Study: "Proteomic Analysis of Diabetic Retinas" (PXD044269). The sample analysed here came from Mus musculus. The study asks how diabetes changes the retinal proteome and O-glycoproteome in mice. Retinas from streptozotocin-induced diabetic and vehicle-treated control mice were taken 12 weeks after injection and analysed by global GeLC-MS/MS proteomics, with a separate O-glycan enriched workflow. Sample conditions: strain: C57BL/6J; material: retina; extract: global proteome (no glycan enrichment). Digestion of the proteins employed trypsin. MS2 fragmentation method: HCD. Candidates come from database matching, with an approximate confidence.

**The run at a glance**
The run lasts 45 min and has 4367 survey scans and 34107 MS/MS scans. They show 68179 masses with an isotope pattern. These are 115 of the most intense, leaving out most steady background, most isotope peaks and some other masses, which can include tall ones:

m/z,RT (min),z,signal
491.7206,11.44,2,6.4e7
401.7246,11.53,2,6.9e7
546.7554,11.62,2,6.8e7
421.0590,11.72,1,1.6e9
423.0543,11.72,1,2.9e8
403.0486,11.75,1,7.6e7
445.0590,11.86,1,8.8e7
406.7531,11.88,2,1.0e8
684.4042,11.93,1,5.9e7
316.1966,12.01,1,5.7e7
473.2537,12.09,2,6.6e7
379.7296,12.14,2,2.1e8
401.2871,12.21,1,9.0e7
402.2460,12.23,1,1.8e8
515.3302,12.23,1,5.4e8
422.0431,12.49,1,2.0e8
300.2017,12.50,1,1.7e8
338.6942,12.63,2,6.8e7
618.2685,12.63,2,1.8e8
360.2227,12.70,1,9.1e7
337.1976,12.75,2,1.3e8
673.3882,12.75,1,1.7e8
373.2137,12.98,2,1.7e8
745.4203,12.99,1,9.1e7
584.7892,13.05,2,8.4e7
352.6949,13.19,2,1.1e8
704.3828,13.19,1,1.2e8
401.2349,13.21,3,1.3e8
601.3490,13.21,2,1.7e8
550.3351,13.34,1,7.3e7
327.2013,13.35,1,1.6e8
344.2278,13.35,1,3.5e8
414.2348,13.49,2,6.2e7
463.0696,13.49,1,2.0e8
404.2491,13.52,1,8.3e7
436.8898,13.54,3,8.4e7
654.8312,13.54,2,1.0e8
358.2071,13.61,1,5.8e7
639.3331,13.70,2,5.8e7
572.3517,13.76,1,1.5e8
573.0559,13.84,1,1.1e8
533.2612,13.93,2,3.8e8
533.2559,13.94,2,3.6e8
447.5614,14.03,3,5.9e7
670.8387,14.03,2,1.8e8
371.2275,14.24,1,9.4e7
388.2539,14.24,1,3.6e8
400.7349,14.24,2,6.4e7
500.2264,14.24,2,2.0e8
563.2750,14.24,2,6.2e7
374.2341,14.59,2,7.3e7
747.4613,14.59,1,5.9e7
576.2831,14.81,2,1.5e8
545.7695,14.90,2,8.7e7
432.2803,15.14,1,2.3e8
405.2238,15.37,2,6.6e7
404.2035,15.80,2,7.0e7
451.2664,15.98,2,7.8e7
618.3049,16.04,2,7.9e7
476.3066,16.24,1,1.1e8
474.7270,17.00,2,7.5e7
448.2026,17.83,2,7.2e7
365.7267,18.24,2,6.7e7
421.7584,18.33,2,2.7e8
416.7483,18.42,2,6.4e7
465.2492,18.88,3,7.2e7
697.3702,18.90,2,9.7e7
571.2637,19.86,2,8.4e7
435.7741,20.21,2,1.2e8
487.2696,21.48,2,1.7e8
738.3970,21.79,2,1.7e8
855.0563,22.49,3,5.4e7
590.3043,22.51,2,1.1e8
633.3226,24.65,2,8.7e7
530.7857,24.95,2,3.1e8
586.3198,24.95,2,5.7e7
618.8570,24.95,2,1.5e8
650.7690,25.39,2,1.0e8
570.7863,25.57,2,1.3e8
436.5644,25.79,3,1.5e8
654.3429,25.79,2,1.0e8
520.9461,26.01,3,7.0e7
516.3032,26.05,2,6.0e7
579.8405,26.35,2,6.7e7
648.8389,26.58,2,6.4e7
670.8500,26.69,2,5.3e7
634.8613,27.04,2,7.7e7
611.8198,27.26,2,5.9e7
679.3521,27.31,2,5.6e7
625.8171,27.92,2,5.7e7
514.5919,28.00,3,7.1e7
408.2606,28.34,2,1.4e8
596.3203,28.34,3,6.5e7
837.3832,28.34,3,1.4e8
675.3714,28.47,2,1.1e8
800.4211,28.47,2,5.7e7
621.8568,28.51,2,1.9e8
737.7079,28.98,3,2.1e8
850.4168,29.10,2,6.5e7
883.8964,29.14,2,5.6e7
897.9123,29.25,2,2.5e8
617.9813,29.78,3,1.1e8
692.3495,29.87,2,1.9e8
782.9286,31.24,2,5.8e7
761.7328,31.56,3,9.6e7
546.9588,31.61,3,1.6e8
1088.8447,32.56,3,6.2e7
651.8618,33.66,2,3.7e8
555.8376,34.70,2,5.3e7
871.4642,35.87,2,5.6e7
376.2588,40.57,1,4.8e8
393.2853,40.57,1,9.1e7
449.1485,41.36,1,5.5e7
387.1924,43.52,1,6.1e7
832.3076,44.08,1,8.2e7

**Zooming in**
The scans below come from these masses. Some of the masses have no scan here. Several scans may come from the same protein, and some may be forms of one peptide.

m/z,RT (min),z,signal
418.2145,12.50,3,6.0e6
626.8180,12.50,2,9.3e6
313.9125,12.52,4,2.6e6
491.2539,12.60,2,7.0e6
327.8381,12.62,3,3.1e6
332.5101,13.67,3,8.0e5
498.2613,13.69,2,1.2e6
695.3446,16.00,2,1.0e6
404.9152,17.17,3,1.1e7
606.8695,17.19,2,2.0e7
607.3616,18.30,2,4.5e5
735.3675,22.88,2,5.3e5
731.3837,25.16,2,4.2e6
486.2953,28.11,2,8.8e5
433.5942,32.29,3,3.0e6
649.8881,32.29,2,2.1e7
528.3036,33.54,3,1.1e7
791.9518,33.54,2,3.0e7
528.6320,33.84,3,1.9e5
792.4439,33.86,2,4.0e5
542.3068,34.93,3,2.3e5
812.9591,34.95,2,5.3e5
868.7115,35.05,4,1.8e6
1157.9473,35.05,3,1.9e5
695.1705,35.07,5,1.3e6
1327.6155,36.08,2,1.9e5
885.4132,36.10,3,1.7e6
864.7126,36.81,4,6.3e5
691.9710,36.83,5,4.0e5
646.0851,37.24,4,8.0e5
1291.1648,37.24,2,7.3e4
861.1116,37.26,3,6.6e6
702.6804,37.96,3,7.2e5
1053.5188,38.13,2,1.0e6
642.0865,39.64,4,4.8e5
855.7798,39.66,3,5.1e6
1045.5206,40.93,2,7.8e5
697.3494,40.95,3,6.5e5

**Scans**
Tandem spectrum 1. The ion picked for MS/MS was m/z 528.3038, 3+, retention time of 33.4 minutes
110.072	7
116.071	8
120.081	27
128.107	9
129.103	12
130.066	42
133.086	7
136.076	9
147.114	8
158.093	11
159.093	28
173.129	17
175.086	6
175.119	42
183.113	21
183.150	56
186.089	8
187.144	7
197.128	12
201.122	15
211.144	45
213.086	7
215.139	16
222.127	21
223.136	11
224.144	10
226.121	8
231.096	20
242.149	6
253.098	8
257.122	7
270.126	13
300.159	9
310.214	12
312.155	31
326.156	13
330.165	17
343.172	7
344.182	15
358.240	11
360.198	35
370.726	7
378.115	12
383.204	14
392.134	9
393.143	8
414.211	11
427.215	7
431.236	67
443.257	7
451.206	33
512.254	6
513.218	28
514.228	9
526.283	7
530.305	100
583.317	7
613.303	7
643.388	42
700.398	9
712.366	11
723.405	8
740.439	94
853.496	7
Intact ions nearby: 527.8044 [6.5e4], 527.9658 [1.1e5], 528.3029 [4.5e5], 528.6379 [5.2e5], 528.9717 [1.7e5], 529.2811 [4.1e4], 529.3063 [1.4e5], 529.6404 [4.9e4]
Top hit: VTEIWTLPLVAGQR - 0.99
Protein: Retinol-binding protein 3 (Rbp3, P49194)
Matched peaks:
  175.119 y1 +R
  360.198 y3 +GQ
  431.236 y4 +A
  530.305 y5 +V
  643.388 y6 +L
  740.439 y7 +P
  370.726 y7^2
  201.122 b2 +VT
  330.165 b3 +E
  158.093 y1-NH3
  343.172 y3-NH3
  414.211 y4-NH3
  183.113 b2-H2O
  312.155 b3-H2O
  712.366 b6-H2O
  173.129 a2
  183.150 LP-CO internal
  186.089 GQ internal
  187.144 TL-CO internal
  197.128 TL-H2O internal
  211.144 LP internal
  213.086 TE-H2O internal
  215.139 TL internal
  231.096 TE internal
  257.122 AGQ internal
  310.214 PLV internal
  344.182 TEI internal
  159.093 immonium W

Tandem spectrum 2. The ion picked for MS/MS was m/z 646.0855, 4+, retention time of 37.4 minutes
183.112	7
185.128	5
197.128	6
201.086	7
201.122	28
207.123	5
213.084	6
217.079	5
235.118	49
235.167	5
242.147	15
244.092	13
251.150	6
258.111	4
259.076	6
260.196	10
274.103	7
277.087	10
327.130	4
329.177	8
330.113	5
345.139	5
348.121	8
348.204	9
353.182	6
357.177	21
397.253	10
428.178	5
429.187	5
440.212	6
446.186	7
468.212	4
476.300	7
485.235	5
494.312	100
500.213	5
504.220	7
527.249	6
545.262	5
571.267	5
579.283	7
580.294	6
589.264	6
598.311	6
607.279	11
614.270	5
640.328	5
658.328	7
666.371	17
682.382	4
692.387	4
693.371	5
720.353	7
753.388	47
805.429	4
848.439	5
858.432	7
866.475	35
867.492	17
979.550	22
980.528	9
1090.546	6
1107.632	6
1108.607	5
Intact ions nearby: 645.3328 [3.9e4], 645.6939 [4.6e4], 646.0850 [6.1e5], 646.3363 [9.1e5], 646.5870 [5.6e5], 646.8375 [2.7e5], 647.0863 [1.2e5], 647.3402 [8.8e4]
Top hit: VTSEGALAEM[+15.9949]LGADLQILSGDPHLK - 0.90
Protein: Retinol-binding protein 3 (Rbp3, P49194)
Matched peaks:
  260.196 y2 +LK
  397.253 y3 +H
  494.312 y4 +P
  753.388 y7 +SGD
  866.475 y8 +L
  979.550 y9 +I
  1107.632 y10 +Q
  201.122 b2 +VT
  545.262 b6
  658.328 b7 +L
  858.432 b9 +AE
  476.300 y4-H2O
  183.112 b2-H2O
  527.249 b6-H2O
  640.328 b7-H2O
  185.128 AL internal
  201.086 AE internal
  207.123 PH-CO internal
  235.118 PH internal
  244.092 GAD internal
  251.150 HL internal
  258.111 EGA internal
  259.076 EM[+15.9949]-H2O internal
  274.103 SEG internal
  277.087 EM[+15.9949] internal
  330.113 AEM[+15.9949]-H2O internal
  345.139 SEGA internal
  348.121 AEM[+15.9949] internal
  348.204 PHL internal
  357.177 DLQ internal

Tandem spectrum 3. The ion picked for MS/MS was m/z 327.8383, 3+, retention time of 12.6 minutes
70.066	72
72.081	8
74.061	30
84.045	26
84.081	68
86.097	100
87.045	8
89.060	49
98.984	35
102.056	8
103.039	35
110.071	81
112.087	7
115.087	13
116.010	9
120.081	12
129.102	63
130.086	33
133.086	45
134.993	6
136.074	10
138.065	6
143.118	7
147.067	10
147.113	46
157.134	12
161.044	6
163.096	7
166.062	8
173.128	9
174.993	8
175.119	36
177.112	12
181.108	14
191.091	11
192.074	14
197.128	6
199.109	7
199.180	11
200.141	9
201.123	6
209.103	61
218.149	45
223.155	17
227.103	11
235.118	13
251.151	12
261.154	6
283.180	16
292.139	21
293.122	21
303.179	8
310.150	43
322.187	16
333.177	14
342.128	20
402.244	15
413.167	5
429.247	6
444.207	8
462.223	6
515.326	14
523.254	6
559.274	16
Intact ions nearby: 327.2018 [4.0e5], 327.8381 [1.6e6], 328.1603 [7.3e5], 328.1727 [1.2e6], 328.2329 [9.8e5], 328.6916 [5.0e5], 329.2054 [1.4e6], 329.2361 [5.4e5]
Top hit: TAHIPEDAK - 0.99
Protein: Retinol-binding protein 3 (Rbp3, P49194)
Matched peaks:
  147.113 y1 +K
  74.061 y1^2
  218.149 y2 +A
  333.177 y3 +D
  462.223 y4 +E
  559.274 y5 +P
  310.150 b3 +TAH
  129.102 y1-H2O
  130.086 y1-NH3
  200.141 y2-H2O
  201.123 y2-NH3
  444.207 y4-H2O
  292.139 b3-H2O
  322.187 AHI internal
  342.128 PED internal
  413.167 PEDA internal
  70.066 immonium P
  84.045 immonium E-H2O
  84.081 immonium K-NH3
  86.097 immonium L/I
  102.056 immonium E
  110.071 immonium H

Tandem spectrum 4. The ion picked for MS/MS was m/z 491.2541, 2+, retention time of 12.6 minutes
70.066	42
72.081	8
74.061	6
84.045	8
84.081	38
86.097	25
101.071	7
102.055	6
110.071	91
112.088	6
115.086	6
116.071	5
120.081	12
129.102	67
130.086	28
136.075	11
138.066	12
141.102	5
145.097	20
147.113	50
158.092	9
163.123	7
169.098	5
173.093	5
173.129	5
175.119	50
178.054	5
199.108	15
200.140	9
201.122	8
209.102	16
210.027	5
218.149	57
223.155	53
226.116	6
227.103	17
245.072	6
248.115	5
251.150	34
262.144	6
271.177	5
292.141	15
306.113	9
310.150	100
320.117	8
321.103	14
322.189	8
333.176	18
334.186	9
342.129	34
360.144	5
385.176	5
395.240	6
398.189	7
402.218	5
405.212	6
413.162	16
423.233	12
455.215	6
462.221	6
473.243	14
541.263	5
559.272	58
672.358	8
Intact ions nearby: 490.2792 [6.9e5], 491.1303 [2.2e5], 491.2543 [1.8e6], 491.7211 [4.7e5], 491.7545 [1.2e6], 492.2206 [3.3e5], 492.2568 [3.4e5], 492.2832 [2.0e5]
Same neutral mass as scan 3, at another charge and at about the same time. The peaks in common include that scan's b3, y1, y2, y3, y4 and y5.
Top hit: TAHIPEDAK - 0.99
Protein: Retinol-binding protein 3 (Rbp3, P49194)
Matched peaks:
  147.113 y1 +K
  218.149 y2 +A
  333.176 y3 +D
  462.221 y4 +E
  559.272 y5 +P
  672.358 y6 +I
  405.212 y7^2 +H
  173.093 b2 +TA
  310.150 b3 +H
  423.233 b4 +I
  129.102 y1-H2O
  130.086 y1-NH3
  200.140 y2-H2O
  201.122 y2-NH3
  541.263 y5-H2O
  292.141 b3-H2O
  74.061 a1
  145.097 a2
  395.240 a4
  199.108 PE-CO internal
  209.102 AH internal
  223.155 HI-CO internal
  227.103 PE internal
  251.150 HI internal
  322.189 AHI internal
  342.129 PED internal
  455.215 IPED internal
  70.066 immonium P
  84.045 immonium E-H2O
  84.081 immonium K-NH3
  86.097 immonium L/I
  102.055 immonium E
  110.071 immonium H

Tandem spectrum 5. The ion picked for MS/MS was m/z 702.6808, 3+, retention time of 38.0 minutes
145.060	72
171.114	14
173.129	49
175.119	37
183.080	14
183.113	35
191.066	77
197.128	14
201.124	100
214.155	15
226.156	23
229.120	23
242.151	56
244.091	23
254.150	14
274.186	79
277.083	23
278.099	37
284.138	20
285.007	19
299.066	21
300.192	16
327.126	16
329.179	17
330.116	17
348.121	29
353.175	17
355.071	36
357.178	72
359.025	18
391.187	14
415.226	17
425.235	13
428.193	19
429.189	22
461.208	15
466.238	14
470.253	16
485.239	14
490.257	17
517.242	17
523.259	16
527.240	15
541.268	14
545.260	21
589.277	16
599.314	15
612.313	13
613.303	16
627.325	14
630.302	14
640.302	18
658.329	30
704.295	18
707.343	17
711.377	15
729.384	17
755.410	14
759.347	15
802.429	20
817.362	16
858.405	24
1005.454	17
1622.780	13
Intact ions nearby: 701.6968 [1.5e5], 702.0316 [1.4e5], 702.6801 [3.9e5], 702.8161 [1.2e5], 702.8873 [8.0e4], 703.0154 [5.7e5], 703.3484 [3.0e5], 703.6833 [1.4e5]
Compared with scan 2, this peptide measures about 475.29 Da lighter. Shared peaks include scan 2's b2, b6 and b7. Moved by the same mass: scan 2's y7 to 278.099 (y3 here), y8 to 391.187 (y4 here).
Top hit: VTSEGALAEM[+15.9949]LGADLQILSGD - 0.90
Protein: Retinol-binding protein 3 (Rbp3, P49194)
Matched peaks:
  191.066 y2 +GD
  278.099 y3 +S
  391.187 y4 +L
  201.124 b2 +VT
  545.260 b6
  658.329 b7 +L
  729.384 b8 +A
  858.405 b9 +E
  1005.454 b10 +M[+15.9949]
  183.113 b2-H2O
  527.240 b6-H2O
  711.377 b8-H2O
  173.129 a2
  242.151 GAL internal
  244.091 GAD internal
  348.121 AEM[+15.9949] internal
  357.178 DLQ internal
  461.208 LAEM[+15.9949] internal

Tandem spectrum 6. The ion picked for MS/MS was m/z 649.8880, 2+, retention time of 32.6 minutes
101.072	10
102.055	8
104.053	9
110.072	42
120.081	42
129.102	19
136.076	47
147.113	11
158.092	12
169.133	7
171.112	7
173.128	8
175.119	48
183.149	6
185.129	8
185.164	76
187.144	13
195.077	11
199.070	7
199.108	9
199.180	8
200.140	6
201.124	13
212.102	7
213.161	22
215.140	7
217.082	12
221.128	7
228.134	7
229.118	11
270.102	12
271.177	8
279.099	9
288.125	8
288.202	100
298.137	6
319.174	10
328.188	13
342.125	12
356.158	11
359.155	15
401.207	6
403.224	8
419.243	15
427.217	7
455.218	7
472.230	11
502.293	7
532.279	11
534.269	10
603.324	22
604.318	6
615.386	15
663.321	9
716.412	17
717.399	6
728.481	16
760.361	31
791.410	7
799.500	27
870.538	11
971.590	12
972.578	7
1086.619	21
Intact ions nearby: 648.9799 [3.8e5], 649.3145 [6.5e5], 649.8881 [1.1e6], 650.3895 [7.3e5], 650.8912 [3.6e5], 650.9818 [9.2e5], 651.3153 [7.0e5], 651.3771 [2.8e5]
Top hit: LVDTAALIVDLR - 0.99
Protein: Retinol-binding protein 3 (Rbp3, P49194)
Matched peaks:
  175.119 y1 +R
  288.202 y2 +L
  403.224 y3 +D
  502.293 y4 +V
  615.386 y5 +I
  799.500 y7 +AL
  870.538 y8 +A
  971.590 y9 +T
  1086.619 y10 +D
  213.161 b2 +LV
  328.188 b3 +D
  158.092 y1-NH3
  271.177 y2-NH3
  185.164 a2
  359.155 DTAA internal

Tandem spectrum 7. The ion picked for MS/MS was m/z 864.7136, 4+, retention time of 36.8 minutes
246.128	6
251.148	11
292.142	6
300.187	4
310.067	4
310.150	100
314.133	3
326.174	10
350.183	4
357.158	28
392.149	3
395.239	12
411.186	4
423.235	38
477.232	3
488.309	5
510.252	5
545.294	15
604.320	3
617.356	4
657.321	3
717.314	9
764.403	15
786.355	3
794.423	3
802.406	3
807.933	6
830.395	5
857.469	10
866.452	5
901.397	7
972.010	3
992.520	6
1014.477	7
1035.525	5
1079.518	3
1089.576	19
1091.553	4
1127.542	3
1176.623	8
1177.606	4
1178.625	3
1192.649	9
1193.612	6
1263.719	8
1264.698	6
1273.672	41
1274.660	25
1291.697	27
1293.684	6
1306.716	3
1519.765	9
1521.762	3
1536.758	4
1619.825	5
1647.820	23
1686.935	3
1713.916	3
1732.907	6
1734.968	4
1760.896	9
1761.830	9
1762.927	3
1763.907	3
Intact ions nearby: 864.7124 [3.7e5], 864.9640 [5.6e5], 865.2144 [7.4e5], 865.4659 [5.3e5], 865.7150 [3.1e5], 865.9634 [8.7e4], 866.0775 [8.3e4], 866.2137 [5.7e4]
Top hit: TAHIPEDAKDRIPGIVPMQIPSPEVFEDLIK - 0.90
Protein: Retinol-binding protein 3 (Rbp3, P49194)
Matched peaks:
  488.309 y4
  617.356 y5 +E
  992.520 y8 +EVF
  1089.576 y9 +P
  545.294 y9^2
  1176.623 y10 +S
  1273.672 y11 +P
  310.150 b3 +TAH
  423.235 b4 +I
  807.933 b15^2
  1713.916 b16 +V
  857.469 b16^2
  604.320 b17^3 +P
  1035.525 b19^2 +MQ
  292.142 b3-H2O
  395.239 a4
  251.148 HI internal
  314.133 SPE internal
  357.158 PMQ internal
  411.186 PSPE internal
  510.252 PSPEV internal
  657.321 PSPEVF internal

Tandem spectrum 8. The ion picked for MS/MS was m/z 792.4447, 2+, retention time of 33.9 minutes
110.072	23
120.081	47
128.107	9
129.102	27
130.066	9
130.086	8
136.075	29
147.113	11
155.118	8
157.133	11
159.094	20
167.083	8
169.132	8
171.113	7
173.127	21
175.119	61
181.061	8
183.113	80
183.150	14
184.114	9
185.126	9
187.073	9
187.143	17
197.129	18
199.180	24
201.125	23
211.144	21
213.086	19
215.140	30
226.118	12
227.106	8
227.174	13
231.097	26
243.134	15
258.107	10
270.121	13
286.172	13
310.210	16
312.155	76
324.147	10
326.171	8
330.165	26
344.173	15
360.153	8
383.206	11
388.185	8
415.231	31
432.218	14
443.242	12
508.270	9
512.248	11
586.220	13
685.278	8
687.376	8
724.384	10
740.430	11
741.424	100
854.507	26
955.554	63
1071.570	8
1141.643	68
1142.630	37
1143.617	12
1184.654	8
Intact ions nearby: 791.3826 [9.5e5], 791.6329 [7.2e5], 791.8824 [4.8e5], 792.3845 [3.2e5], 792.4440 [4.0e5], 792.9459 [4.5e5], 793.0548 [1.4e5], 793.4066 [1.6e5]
Against scan 1, the neutral mass is about 0.99 Da heavier. Shared peaks include that scan's b2, b3 and y1. Moved by the same mass: scan 1's y4 to 432.218, y7 to 741.424.
Top hit: VTEIWTLPLVAGQ[+0.9840]R - 0.95
Protein: Retinol-binding protein 3 (Rbp3, P49194)
Matched peaks:
  175.119 y1 +R
  432.218 y4 +AGQ[+0.9840]
  741.424 y7 +PLV
  854.507 y8 +L
  955.554 y9 +T
  1141.643 y10 +W
  201.125 b2 +VT
  330.165 b3 +E
  183.113 b2-H2O
  312.155 b3-H2O
  173.127 a2
  171.113 VA internal
  183.150 LP-CO internal
  187.073 GQ[+0.9840] internal
  187.143 TL-CO internal
  197.129 TL-H2O internal
  211.144 LP internal
  213.086 TE-H2O internal
  215.140 TL internal
  231.097 TE internal
  243.134 EI internal
  258.107 AGQ[+0.9840] internal
  310.210 PLV internal
  159.094 immonium W

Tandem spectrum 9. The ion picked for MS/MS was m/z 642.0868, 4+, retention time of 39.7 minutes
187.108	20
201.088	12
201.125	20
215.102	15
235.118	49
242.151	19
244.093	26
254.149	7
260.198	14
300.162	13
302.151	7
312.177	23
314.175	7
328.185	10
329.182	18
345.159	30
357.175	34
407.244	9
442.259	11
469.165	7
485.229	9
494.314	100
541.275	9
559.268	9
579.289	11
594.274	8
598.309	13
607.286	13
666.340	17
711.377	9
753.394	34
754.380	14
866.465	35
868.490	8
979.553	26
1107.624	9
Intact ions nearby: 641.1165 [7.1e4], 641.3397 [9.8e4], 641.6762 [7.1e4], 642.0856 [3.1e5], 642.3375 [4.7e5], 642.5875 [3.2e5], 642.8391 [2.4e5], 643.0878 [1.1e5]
Against scan 2, the neutral mass is about 15.99 Da lighter. Recurring here: scan 2's b2, y2, y4, y7, y9 and y10.
Top hit: VTSEGALAEMLGADLQILSGDPHLK - 0.90
Protein: Retinol-binding protein 3 (Rbp3, P49194)
Matched peaks:
  260.198 y2 +LK
  494.314 y4 +PH
  753.394 y7 +SGD
  979.553 y9 +IL
  1107.624 y10 +Q
  201.125 b2 +VT
  711.377 b8-H2O
  242.151 GAL internal
  244.093 GAD internal
  314.175 LAE internal

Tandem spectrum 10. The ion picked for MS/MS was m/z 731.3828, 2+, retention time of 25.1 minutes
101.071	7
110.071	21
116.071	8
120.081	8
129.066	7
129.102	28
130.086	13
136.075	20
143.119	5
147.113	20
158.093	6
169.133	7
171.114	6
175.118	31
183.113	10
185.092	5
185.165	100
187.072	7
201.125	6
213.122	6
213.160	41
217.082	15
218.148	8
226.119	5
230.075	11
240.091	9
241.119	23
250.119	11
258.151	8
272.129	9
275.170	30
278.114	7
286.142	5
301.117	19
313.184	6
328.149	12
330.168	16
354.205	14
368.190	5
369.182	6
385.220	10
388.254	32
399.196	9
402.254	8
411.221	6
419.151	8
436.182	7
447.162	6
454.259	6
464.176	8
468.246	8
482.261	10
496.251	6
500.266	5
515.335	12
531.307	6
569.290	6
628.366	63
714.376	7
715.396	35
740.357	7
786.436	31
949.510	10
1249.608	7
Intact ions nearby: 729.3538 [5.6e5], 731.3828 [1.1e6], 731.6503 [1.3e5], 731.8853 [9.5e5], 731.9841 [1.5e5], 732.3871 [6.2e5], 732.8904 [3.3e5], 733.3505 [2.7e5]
Top hit: LVADNYASPE[+14.0157]LGAK - 0.90
Protein: Retinol-binding protein 3 (Rbp3, P49194)
Matched peaks:
  147.113 y1 +K
  218.148 y2 +A
  275.170 y3 +G
  388.254 y4 +L
  531.307 y5 +E[+14.0157]
  628.366 y6 +P
  715.396 y7 +S
  786.436 y8 +A
  949.510 y9 +Y
  1249.608 y12 +ADN
  213.160 b2 +LV
  129.102 y1-H2O
  130.086 y1-NH3
  201.125 y2-NH3
  185.165 a2
  101.071 GA-CO internal
  129.066 GA internal
  143.119 VA-CO internal
  171.114 VA internal
  185.092 SP internal
  187.072 AD internal
  213.122 PE[+14.0157]-CO internal
  230.075 DN internal
  241.119 PE[+14.0157] internal
  250.119 NY-CO internal
  278.114 NY internal
  286.142 VAD internal
  328.149 SPE[+14.0157] internal
  411.221 PE[+14.0157]LG internal
  436.182 NYAS internal
  464.176 ADNY internal
  482.261 PE[+14.0157]LGA internal
  136.075 immonium Y

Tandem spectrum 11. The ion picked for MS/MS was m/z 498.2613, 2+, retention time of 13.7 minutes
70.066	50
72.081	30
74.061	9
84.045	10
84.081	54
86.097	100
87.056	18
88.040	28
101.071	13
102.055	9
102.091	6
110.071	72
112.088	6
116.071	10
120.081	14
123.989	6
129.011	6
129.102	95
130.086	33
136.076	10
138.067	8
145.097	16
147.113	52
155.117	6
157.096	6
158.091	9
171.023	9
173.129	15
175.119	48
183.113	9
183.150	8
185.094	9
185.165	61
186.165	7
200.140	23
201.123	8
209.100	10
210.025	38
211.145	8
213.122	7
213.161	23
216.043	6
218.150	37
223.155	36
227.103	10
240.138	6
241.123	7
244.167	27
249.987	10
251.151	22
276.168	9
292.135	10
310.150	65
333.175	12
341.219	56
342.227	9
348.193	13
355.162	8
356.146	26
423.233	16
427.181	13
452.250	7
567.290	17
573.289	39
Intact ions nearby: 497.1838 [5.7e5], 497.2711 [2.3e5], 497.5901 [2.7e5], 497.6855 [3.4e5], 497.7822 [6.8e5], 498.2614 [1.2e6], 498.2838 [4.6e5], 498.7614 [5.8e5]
Compared with scan 4, the neutral mass is about 14.01 Da heavier. The peaks in common include scan 4's b3, b4, y1, y2 and y3. Moved by the same mass: scan 4's y5 to 573.289.
Top hit: TAHIPE[+14.0157]DAK - 0.85 / something unlisted - 0.15
Protein: Retinol-binding protein 3 (Rbp3, P49194)
Matched peaks:
  147.113 y1 +K
  218.150 y2 +A
  333.175 y3 +D
  573.289 y5 +PE[+14.0157]
  310.150 b3 +TAH
  423.233 b4 +I
  129.102 y1-H2O
  130.086 y1-NH3
  200.140 y2-H2O
  201.123 y2-NH3
  74.061 a1
  145.097 a2
  356.146 PE[+14.0157]D internal
  427.181 PE[+14.0157]DA internal
  70.066 immonium P
  84.081 immonium K-NH3
  86.097 immonium L/I
  88.040 immonium D
  110.071 immonium H

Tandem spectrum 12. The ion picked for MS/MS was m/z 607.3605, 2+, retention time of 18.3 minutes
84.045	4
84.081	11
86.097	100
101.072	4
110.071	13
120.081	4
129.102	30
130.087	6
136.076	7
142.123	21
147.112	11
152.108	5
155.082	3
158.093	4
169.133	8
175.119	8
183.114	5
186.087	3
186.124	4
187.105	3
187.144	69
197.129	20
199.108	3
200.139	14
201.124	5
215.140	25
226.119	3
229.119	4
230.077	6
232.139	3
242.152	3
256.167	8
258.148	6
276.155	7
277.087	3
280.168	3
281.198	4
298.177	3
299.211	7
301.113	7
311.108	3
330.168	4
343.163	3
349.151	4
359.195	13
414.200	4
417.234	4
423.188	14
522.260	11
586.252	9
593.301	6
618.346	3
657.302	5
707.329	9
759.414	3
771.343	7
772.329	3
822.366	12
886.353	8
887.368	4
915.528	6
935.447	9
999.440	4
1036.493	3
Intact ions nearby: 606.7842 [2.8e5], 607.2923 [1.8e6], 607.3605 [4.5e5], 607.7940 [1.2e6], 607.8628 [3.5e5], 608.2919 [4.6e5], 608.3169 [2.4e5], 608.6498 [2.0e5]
Top hit: unassigned

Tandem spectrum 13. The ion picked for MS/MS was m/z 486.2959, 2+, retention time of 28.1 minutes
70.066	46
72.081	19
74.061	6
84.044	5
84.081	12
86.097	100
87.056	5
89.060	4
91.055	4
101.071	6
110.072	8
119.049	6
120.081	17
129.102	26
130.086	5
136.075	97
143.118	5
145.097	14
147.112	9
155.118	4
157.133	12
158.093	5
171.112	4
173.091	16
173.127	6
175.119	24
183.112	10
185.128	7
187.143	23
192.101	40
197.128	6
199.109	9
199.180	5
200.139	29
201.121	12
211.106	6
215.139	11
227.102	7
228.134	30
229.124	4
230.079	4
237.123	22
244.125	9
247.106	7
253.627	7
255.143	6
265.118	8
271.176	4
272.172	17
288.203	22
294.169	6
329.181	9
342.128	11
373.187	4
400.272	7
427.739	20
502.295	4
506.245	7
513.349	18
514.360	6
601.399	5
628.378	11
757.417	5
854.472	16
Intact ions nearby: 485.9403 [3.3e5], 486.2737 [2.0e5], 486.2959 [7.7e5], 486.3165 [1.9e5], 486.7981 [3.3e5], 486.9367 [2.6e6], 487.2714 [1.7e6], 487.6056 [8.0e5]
Compared with scan 6, the neutral mass is about 327.18 Da lighter. The peaks in common include scan 6's y1, y2 and y4.
Top hit: TAALIVDLR - 0.55 / something unlisted - 0.45
Protein: Retinol-binding protein 3 (Rbp3, P49194), if the peptide is right
Matched peaks:
  175.119 y1 +R
  288.203 y2 +L
  502.295 y4 +VD
  173.091 b2 +TA
  244.125 b3 +A
  158.093 y1-NH3
  271.176 y2-NH3
  74.061 a1
  145.097 a2
  72.081 immonium V
  86.097 immonium L/I

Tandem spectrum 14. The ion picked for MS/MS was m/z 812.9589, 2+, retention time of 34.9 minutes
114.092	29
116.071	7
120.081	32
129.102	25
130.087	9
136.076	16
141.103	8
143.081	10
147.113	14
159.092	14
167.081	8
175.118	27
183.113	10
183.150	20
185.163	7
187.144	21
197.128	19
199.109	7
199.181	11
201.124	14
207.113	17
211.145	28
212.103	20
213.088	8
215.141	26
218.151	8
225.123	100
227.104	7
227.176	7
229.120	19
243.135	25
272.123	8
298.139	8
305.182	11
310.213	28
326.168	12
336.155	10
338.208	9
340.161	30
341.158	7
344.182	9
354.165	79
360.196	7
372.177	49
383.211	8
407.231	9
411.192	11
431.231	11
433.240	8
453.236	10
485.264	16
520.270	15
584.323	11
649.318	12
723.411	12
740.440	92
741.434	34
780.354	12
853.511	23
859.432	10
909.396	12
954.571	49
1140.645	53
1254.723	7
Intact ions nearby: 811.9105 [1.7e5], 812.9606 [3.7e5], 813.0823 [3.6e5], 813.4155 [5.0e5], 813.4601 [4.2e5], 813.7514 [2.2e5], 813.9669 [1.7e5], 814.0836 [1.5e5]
Against scan 1, this peptide measures about 42.01 Da heavier. Recurring here: scan 1's y1, y3, y4 and y7. Moved by the same mass: scan 1's b2 to 243.135, b3 to 372.177.
Top hit: [+42.0106]-VTEIWTLPLVAGQR - 0.90
Protein: Retinol-binding protein 3 (Rbp3, P49194)
Matched peaks:
  175.118 y1 +R
  360.196 y3 +GQ
  431.231 y4 +A
  740.440 y7 +PLV
  853.511 y8 +L
  954.571 y9 +T
  1140.645 y10 +W
  243.135 b2 +[+42.0106]-VT
  372.177 b3 +E
  485.264 b4 +I
  723.411 y7-NH3
  225.123 b2-H2O
  354.165 b3-H2O
  114.092 a1
  215.141 a2
  344.182 a3
  183.150 LP-CO internal
  211.145 LP internal
  310.213 PLV internal
  159.092 immonium W

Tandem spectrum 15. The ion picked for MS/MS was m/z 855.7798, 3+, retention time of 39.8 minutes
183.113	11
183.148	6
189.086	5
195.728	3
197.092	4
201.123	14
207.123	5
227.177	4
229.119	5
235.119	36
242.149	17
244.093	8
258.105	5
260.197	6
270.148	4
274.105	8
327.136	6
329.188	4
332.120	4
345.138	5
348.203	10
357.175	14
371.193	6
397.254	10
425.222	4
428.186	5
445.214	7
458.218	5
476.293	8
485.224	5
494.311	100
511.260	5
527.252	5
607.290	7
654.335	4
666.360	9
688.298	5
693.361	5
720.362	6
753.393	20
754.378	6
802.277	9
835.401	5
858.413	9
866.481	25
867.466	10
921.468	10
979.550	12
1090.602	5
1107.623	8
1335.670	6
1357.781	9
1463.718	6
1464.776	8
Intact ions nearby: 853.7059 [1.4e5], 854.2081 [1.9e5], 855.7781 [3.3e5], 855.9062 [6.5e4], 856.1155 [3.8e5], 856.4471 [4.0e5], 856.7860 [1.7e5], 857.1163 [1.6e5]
The same neutral mass as scan 9, in a different charge state and at about the same time. Shared peaks include scan 9's b2, y2, y4, y7, y9 and y10.
Top hit: VTSEGALAEMLGADLQILSGDPHLK - 0.90
Protein: Retinol-binding protein 3 (Rbp3, P49194)
Matched peaks:
  260.197 y2 +LK
  397.254 y3 +H
  494.311 y4 +P
  666.360 y6 +GD
  753.393 y7 +S
  866.481 y8 +L
  979.550 y9 +I
  1107.623 y10 +Q
  201.123 b2 +VT
  858.413 b9
  425.222 y8-NH3^2
  1090.602 y10-NH3
  183.113 b2-H2O
  270.148 b3-H2O
  527.252 b6-H2O
  189.086 TS internal
  207.123 PH-CO internal
  227.177 IL internal
  229.119 DL internal
  235.119 PH internal
  242.149 LQ internal
  244.093 GAD internal
  274.105 SEG internal
  348.203 PHL internal
  357.175 DLQ internal
  371.193 EGAL internal
  445.214 LAEM internal

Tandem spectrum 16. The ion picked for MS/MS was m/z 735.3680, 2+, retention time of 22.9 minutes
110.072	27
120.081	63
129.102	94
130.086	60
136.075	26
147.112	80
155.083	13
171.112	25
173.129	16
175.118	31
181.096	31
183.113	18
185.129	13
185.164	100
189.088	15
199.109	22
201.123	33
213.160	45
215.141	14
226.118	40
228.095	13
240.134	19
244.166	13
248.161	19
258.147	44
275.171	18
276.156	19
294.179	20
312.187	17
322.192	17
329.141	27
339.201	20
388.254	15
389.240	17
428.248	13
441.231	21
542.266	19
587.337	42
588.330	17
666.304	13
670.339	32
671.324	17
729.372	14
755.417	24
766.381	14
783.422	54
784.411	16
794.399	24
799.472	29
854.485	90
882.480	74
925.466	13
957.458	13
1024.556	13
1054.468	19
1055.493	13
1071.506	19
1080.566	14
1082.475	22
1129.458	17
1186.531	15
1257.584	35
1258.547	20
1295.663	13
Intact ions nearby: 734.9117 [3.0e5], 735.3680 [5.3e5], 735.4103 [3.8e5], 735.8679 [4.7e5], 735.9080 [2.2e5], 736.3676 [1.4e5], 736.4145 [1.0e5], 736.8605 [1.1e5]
Relative to scan 10, this peptide measures about 7.97 Da heavier. Shared peaks include that scan's b2, y1, y3 and y4. Moved by the same mass: that scan's y8 to 794.399.
Top hit: LVADNYASPELGAK and a sodium ion in place of a proton (+21.982 Da), position not fixed by the fragments - 0.90
Protein: Retinol-binding protein 3 (Rbp3, P49194)
Matched peaks:
  147.112 y1 +K
  275.171 y3 +GA
  388.254 y4 +L
  794.399 y8
  957.458 y9 +Y
  1071.506 y10 +N
  1186.531 y11 +D
  213.160 b2 +LV
  1082.475 b10
  129.102 y1-H2O
  130.086 y1-NH3
  201.123 y2-NH3
  258.147 y3-NH3
  185.164 a2
  136.075 immonium Y

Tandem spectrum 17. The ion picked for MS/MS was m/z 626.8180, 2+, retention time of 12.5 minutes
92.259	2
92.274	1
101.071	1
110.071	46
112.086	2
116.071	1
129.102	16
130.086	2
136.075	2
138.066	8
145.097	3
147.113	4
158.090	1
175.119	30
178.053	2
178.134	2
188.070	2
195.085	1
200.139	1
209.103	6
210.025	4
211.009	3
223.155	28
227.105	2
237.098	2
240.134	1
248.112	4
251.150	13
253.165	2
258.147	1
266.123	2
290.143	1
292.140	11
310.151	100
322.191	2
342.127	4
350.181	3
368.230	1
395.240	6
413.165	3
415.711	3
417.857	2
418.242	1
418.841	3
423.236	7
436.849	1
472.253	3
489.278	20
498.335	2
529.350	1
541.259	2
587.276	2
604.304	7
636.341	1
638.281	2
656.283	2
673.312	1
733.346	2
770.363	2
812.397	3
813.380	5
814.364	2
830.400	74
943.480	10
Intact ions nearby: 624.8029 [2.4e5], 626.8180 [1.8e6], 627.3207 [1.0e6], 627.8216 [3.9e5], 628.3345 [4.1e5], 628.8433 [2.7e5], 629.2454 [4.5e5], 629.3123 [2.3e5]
Against scan 4, the neutral mass is about 271.13 Da heavier. Recurring here: scan 4's b3 and b4. Moved by the same mass: scan 4's y1 to 418.242 (y3 here), y2 to 489.278 (y4 here), y3 to 604.304 (y5 here), y4 to 733.346 (y6 here), y5 to 830.400 (y7 here).
Top hit: TAHIPEDAKDR - 0.99
Protein: Retinol-binding protein 3 (Rbp3, P49194)
Matched peaks:
  175.119 y1 +R
  290.143 y2 +D
  418.242 y3 +K
  489.278 y4 +A
  604.304 y5 +D
  733.346 y6 +E
  830.400 y7 +P
  943.480 y8 +I
  310.151 b3 +TAH
  423.236 b4 +I
  158.090 y1-NH3
  587.276 y5-NH3
  812.397 y7-H2O
  813.380 y7-NH3
  292.140 b3-H2O
  145.097 a2
  395.240 a4
  200.139 AK internal
  209.103 AH internal
  223.155 HI-CO internal
  227.105 PE internal
  251.150 HI internal
  342.127 PED internal
  413.165 PEDA internal
  541.259 PEDAK internal
  110.071 immonium H
  112.086 immonium R-NH3

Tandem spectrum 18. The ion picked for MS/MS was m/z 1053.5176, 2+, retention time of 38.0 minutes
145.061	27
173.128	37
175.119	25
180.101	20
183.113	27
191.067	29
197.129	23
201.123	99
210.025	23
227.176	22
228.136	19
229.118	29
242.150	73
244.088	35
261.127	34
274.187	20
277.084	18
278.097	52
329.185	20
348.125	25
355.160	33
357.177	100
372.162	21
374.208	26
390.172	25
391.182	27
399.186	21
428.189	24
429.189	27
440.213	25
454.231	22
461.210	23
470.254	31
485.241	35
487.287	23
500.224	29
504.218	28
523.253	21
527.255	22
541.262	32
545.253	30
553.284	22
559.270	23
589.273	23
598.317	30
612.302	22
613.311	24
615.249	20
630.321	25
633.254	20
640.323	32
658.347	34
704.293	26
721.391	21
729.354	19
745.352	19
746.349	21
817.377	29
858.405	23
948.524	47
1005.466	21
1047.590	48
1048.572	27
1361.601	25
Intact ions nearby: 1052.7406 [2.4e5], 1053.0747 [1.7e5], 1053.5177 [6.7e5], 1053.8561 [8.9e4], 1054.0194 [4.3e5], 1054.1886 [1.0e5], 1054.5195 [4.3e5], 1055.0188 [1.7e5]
Same neutral mass as scan 5, at another charge and at about the same time. The peaks in common include that scan's b2, b6, b9, b10, y2, y3 and y4.
Top hit: VTSEGALAEM[+15.9949]LGADLQILSGD - 0.90
Protein: Retinol-binding protein 3 (Rbp3, P49194)
Matched peaks:
  191.067 y2 +GD
  278.097 y3 +S
  391.182 y4 +L
  201.123 b2 +VT
  545.253 b6
  658.347 b7 +L
  858.405 b9 +AE
  1005.466 b10 +M[+15.9949]
  1361.601 b14
  183.113 b2-H2O
  399.186 b4-H2O
  527.255 b6-H2O
  640.323 b7-H2O
  173.128 a2
  242.150 GAL internal
  348.125 AEM[+15.9949] internal
  357.177 DLQ internal
  390.172 EM[+15.9949]L internal

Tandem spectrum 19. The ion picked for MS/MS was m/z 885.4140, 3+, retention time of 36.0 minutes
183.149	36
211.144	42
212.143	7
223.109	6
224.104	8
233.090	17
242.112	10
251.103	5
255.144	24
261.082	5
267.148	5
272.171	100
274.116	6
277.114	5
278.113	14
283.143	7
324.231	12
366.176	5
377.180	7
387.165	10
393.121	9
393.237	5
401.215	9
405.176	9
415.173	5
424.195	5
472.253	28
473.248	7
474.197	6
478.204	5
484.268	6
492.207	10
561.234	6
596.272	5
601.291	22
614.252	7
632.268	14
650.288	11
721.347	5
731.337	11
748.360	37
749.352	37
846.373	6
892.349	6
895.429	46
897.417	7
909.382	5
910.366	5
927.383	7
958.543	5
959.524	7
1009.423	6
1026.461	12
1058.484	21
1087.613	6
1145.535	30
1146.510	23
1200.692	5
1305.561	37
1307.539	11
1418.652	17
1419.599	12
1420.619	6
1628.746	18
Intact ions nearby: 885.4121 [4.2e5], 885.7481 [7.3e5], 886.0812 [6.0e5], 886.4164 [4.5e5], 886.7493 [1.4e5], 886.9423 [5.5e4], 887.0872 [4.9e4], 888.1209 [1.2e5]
Top hit: YNPGSYSSAVPLLC[+57.0215]SYFFEAEPR - 0.99
Protein: Retinol-binding protein 3 (Rbp3, P49194)
Matched peaks:
  272.171 y2 +PR
  401.215 y3 +E
  472.253 y4 +A
  601.291 y5 +E
  748.360 y6 +F
  895.429 y7 +F
  1058.484 y8 +Y
  1145.535 y9 +S
  1305.561 y10 +C[+57.0215]
  1418.652 y11 +L
  1628.746 y13 +PL
  278.113 b2 +YN
  927.383 b9
  1026.461 b10 +V
  255.144 y2-NH3
  731.337 y6-NH3
  366.176 y6-NH3^2
  261.082 b2-NH3
  909.382 b9-H2O
  910.366 b9-NH3
  1009.423 b10-NH3
  183.149 PL-CO internal
  211.144 PL internal
  223.109 SY-CO internal
  224.104 PGS-H2O internal
  233.090 SY-H2O internal
  242.112 PGS internal
  251.103 SY internal
  405.176 PGSY internal
  492.207 PGSYS internal

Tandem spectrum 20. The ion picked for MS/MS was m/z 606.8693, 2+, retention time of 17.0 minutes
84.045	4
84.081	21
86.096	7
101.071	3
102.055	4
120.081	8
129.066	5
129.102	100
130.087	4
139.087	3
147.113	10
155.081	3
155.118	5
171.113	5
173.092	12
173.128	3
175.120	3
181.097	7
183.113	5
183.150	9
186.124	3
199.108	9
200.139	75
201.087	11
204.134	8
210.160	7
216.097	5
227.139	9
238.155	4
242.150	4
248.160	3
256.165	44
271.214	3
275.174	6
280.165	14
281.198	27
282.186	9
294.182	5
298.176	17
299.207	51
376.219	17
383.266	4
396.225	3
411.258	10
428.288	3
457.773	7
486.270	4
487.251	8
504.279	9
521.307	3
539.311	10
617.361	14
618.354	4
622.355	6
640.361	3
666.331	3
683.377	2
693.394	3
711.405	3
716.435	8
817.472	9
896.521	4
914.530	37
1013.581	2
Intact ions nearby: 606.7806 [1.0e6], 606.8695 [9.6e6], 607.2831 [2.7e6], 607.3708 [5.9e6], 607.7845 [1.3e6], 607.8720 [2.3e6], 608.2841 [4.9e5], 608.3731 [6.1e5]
Top hit: AKVPTVLQTAGK - 0.99
Protein: Retinol-binding protein 3 (Rbp3, P49194)
Matched peaks:
  147.113 y1 +K
  204.134 y2 +G
  275.174 y3 +A
  376.219 y4 +T
  504.279 y5 +Q
  617.361 y6 +L
  716.435 y7 +V
  817.472 y8 +T
  914.530 y9 +P
  457.773 y9^2
  200.139 b2 +AK
  299.207 b3 +V
  129.102 y1-H2O
  130.087 y1-NH3
  186.124 y2-H2O
  486.270 y5-H2O
  487.251 y5-NH3
  896.521 y9-H2O
  183.113 b2-NH3
  281.198 b3-H2O
  282.186 b3-NH3
  271.214 a3
  129.066 AG internal
  155.081 TA-H2O internal
  171.113 PT-CO internal
  173.092 TA internal
  181.097 PT-H2O internal
  199.108 PT internal
  242.150 LQ internal
  280.165 VPT-H2O internal
  298.176 VPT internal
  411.258 PTVL internal
  640.361 PTVLQT internal
  84.045 immonium Q-NH3
  84.081 immonium K-NH3
  86.096 immonium L/I
  101.071 immonium Q

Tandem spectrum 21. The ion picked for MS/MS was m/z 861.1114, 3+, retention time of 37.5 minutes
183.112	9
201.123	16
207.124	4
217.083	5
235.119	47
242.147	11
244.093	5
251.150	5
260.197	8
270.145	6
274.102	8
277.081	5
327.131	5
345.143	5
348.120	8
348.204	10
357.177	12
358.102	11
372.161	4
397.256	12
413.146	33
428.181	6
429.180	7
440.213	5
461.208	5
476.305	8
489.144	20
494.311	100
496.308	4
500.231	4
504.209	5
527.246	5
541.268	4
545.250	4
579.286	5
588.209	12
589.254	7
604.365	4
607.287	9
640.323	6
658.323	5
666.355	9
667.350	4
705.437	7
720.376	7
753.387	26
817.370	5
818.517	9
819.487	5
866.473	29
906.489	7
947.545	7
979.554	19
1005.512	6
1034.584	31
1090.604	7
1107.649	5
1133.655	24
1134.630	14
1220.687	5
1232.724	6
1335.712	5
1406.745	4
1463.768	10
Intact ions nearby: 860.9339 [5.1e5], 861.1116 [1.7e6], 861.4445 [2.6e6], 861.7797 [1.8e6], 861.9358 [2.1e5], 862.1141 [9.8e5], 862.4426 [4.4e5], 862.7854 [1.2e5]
The same neutral mass as scan 2, in a different charge state and at about the same time. Shared peaks include that scan's b2, b6, y2, y3, y4, y7, y8 and y9.
Top hit: VTSEGALAEM[+15.9949]LGADLQILSGDPHLK - 0.99
Protein: Retinol-binding protein 3 (Rbp3, P49194)
Matched peaks:
  260.197 y2 +LK
  397.256 y3 +H
  494.311 y4 +P
  666.355 y6 +GD
  753.387 y7 +S
  866.473 y8 +L
  979.554 y9 +I
  1220.687 y11 +LQ
  1335.712 y12 +D
  1406.745 y13 +A
  1463.768 y14 +G
  201.123 b2 +VT
  545.250 b6
  1090.604 y10-NH3
  183.112 b2-H2O
  270.145 b3-H2O
  527.246 b6-H2O
  640.323 b7-H2O
  242.147 GAL internal
  244.093 GAD internal
  274.102 SEG internal
  345.143 SEGA internal
  348.120 AEM[+15.9949] internal
  348.204 PHL internal
  357.177 DLQ internal
  461.208 LAEM[+15.9949] internal

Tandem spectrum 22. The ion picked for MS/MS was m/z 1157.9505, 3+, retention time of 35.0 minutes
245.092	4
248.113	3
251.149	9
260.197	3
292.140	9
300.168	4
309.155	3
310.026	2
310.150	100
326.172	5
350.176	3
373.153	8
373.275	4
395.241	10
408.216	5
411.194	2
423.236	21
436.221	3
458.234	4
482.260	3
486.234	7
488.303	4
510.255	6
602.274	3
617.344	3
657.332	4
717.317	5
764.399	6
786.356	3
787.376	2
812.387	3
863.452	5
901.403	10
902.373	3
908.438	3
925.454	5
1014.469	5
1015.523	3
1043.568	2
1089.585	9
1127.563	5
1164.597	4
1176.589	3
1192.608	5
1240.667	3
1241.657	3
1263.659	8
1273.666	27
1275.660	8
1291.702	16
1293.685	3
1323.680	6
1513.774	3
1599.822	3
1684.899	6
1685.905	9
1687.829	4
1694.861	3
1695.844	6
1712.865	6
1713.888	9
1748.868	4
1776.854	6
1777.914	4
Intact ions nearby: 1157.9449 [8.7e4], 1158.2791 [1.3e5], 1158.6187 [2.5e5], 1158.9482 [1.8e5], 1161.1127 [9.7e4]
Relative to scan 7, the neutral mass is about 16.00 Da heavier. Recurring here: scan 7's b3, b4, y4, y5, y9 and y11.
Top hit: TAHIPEDAKDRIPGIVPM[+15.9949]QIPSPEVFEDLIK - 0.90
Protein: Retinol-binding protein 3 (Rbp3, P49194)
Matched peaks:
  260.197 y2 +IK
  373.275 y3 +L
  488.303 y4 +D
  617.344 y5 +E
  1089.585 y9
  1273.666 y11 +PS
  1685.905 y30^2
  310.150 b3 +TAH
  423.236 b4 +I
  1240.667 b23^2
  300.168 y5-H2O^2
  292.140 b3-H2O
  395.241 a4
  251.149 HI internal
  326.172 PEV internal
  373.153 PM[+15.9949]Q internal
  486.234 PM[+15.9949]QI internal
  510.255 PSPEV internal

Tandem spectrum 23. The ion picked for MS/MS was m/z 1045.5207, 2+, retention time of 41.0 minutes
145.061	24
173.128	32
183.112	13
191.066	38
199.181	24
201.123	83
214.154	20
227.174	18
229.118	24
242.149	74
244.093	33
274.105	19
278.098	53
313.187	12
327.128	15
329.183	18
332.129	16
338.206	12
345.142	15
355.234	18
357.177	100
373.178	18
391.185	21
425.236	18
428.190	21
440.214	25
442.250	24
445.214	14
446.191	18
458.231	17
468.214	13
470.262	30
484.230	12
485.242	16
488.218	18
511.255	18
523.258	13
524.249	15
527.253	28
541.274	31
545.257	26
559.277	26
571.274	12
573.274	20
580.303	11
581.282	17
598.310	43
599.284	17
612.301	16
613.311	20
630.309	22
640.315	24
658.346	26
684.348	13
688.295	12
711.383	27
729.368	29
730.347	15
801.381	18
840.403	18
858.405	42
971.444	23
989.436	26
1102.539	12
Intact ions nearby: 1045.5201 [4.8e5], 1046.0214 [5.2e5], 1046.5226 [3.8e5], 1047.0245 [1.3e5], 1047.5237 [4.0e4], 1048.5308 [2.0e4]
Against scan 5, this peptide measures about 15.99 Da lighter. Recurring here: scan 5's b2, b6, b8, b9, y2, y3 and y4.
Top hit: VTSEGALAEMLGADLQILSGD - 0.90
Protein: Retinol-binding protein 3 (Rbp3, P49194)
Matched peaks:
  191.066 y2 +GD
  278.098 y3 +S
  391.185 y4 +L
  201.123 b2 +VT
  545.257 b6
  658.346 b7 +L
  729.368 b8 +A
  858.405 b9 +E
  1102.539 b11 +ML
  373.178 y4-H2O
  183.112 b2-H2O
  527.253 b6-H2O
  840.403 b9-H2O
  971.444 b10-H2O
  173.128 a2
  242.149 GAL internal
  244.093 GAD internal
  274.105 SEG internal
  313.187 GALA internal
  332.129 AEM internal
  345.142 SEGA internal
  355.234 LQI internal
  357.177 DLQ internal
  445.214 LAEM internal
  470.262 DLQI internal

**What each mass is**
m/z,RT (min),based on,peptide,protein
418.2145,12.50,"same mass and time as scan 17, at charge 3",TAHIPEDAKDR,Rbp3
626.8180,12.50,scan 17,TAHIPEDAKDR,Rbp3
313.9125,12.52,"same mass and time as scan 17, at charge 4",TAHIPEDAKDR,Rbp3
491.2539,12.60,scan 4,TAHIPEDAK,Rbp3
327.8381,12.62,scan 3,TAHIPEDAK,Rbp3
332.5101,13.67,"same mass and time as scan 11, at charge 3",TAHIPE[+14.0157]DAK,Rbp3
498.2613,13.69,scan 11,TAHIPE[+14.0157]DAK,Rbp3
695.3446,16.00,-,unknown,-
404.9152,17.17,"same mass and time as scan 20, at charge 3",AKVPTVLQTAGK,Rbp3
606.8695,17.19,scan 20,AKVPTVLQTAGK,Rbp3
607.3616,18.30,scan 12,unknown,-
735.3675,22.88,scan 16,"LVADNYASPELGAK plus a sodium ion in place of a proton (+21.982 Da), site not determined",Rbp3
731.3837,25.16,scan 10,LVADNYASPE[+14.0157]LGAK,Rbp3
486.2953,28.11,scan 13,TAALIVDLR (uncertain),"Rbp3, if the peptide is right"
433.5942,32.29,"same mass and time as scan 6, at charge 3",LVDTAALIVDLR,Rbp3
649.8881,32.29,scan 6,LVDTAALIVDLR,Rbp3
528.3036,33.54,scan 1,VTEIWTLPLVAGQR,Rbp3
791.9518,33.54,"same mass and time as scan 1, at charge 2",VTEIWTLPLVAGQR,Rbp3
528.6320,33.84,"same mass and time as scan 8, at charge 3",VTEIWTLPLVAGQ[+0.9840]R,Rbp3
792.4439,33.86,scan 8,VTEIWTLPLVAGQ[+0.9840]R,Rbp3
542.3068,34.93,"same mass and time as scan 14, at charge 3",[+42.0106]-VTEIWTLPLVAGQR,Rbp3
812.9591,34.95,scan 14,[+42.0106]-VTEIWTLPLVAGQR,Rbp3
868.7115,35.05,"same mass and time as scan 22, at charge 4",TAHIPEDAKDRIPGIVPM[+15.9949]QIPSPEVFEDLIK,Rbp3
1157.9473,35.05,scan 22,TAHIPEDAKDRIPGIVPM[+15.9949]QIPSPEVFEDLIK,Rbp3
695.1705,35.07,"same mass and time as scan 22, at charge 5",TAHIPEDAKDRIPGIVPM[+15.9949]QIPSPEVFEDLIK,Rbp3
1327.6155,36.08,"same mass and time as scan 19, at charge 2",YNPGSYSSAVPLLC[+57.0215]SYFFEAEPR,Rbp3
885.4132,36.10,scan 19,YNPGSYSSAVPLLC[+57.0215]SYFFEAEPR,Rbp3
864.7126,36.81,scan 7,TAHIPEDAKDRIPGIVPMQIPSPEVFEDLIK,Rbp3
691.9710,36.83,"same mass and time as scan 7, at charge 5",TAHIPEDAKDRIPGIVPMQIPSPEVFEDLIK,Rbp3
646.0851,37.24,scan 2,VTSEGALAEM[+15.9949]LGADLQILSGDPHLK,Rbp3
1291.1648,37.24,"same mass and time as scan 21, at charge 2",VTSEGALAEM[+15.9949]LGADLQILSGDPHLK,Rbp3
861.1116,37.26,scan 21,VTSEGALAEM[+15.9949]LGADLQILSGDPHLK,Rbp3
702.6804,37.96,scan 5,VTSEGALAEM[+15.9949]LGADLQILSGD,Rbp3
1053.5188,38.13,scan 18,VTSEGALAEM[+15.9949]LGADLQILSGD,Rbp3
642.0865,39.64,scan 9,VTSEGALAEMLGADLQILSGDPHLK,Rbp3
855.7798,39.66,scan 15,VTSEGALAEMLGADLQILSGDPHLK,Rbp3
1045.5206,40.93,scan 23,VTSEGALAEMLGADLQILSGD,Rbp3
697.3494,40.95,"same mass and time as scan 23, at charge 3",VTSEGALAEMLGADLQILSGD,Rbp3

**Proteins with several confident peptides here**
- Scans 1, 2, 3, 4, 5, 6, 7, 8, 9, 10, 11, 14, 15, 16, 17, 18, 19, 20, 21, 22 and 23: 10 peptides of Retinol-binding protein 3 (Rbp3, P49194). These scans cover residues 770-804, 818-831, 933-958 and 973-1028 of its 1234 residues. Scan 13 may belong here too.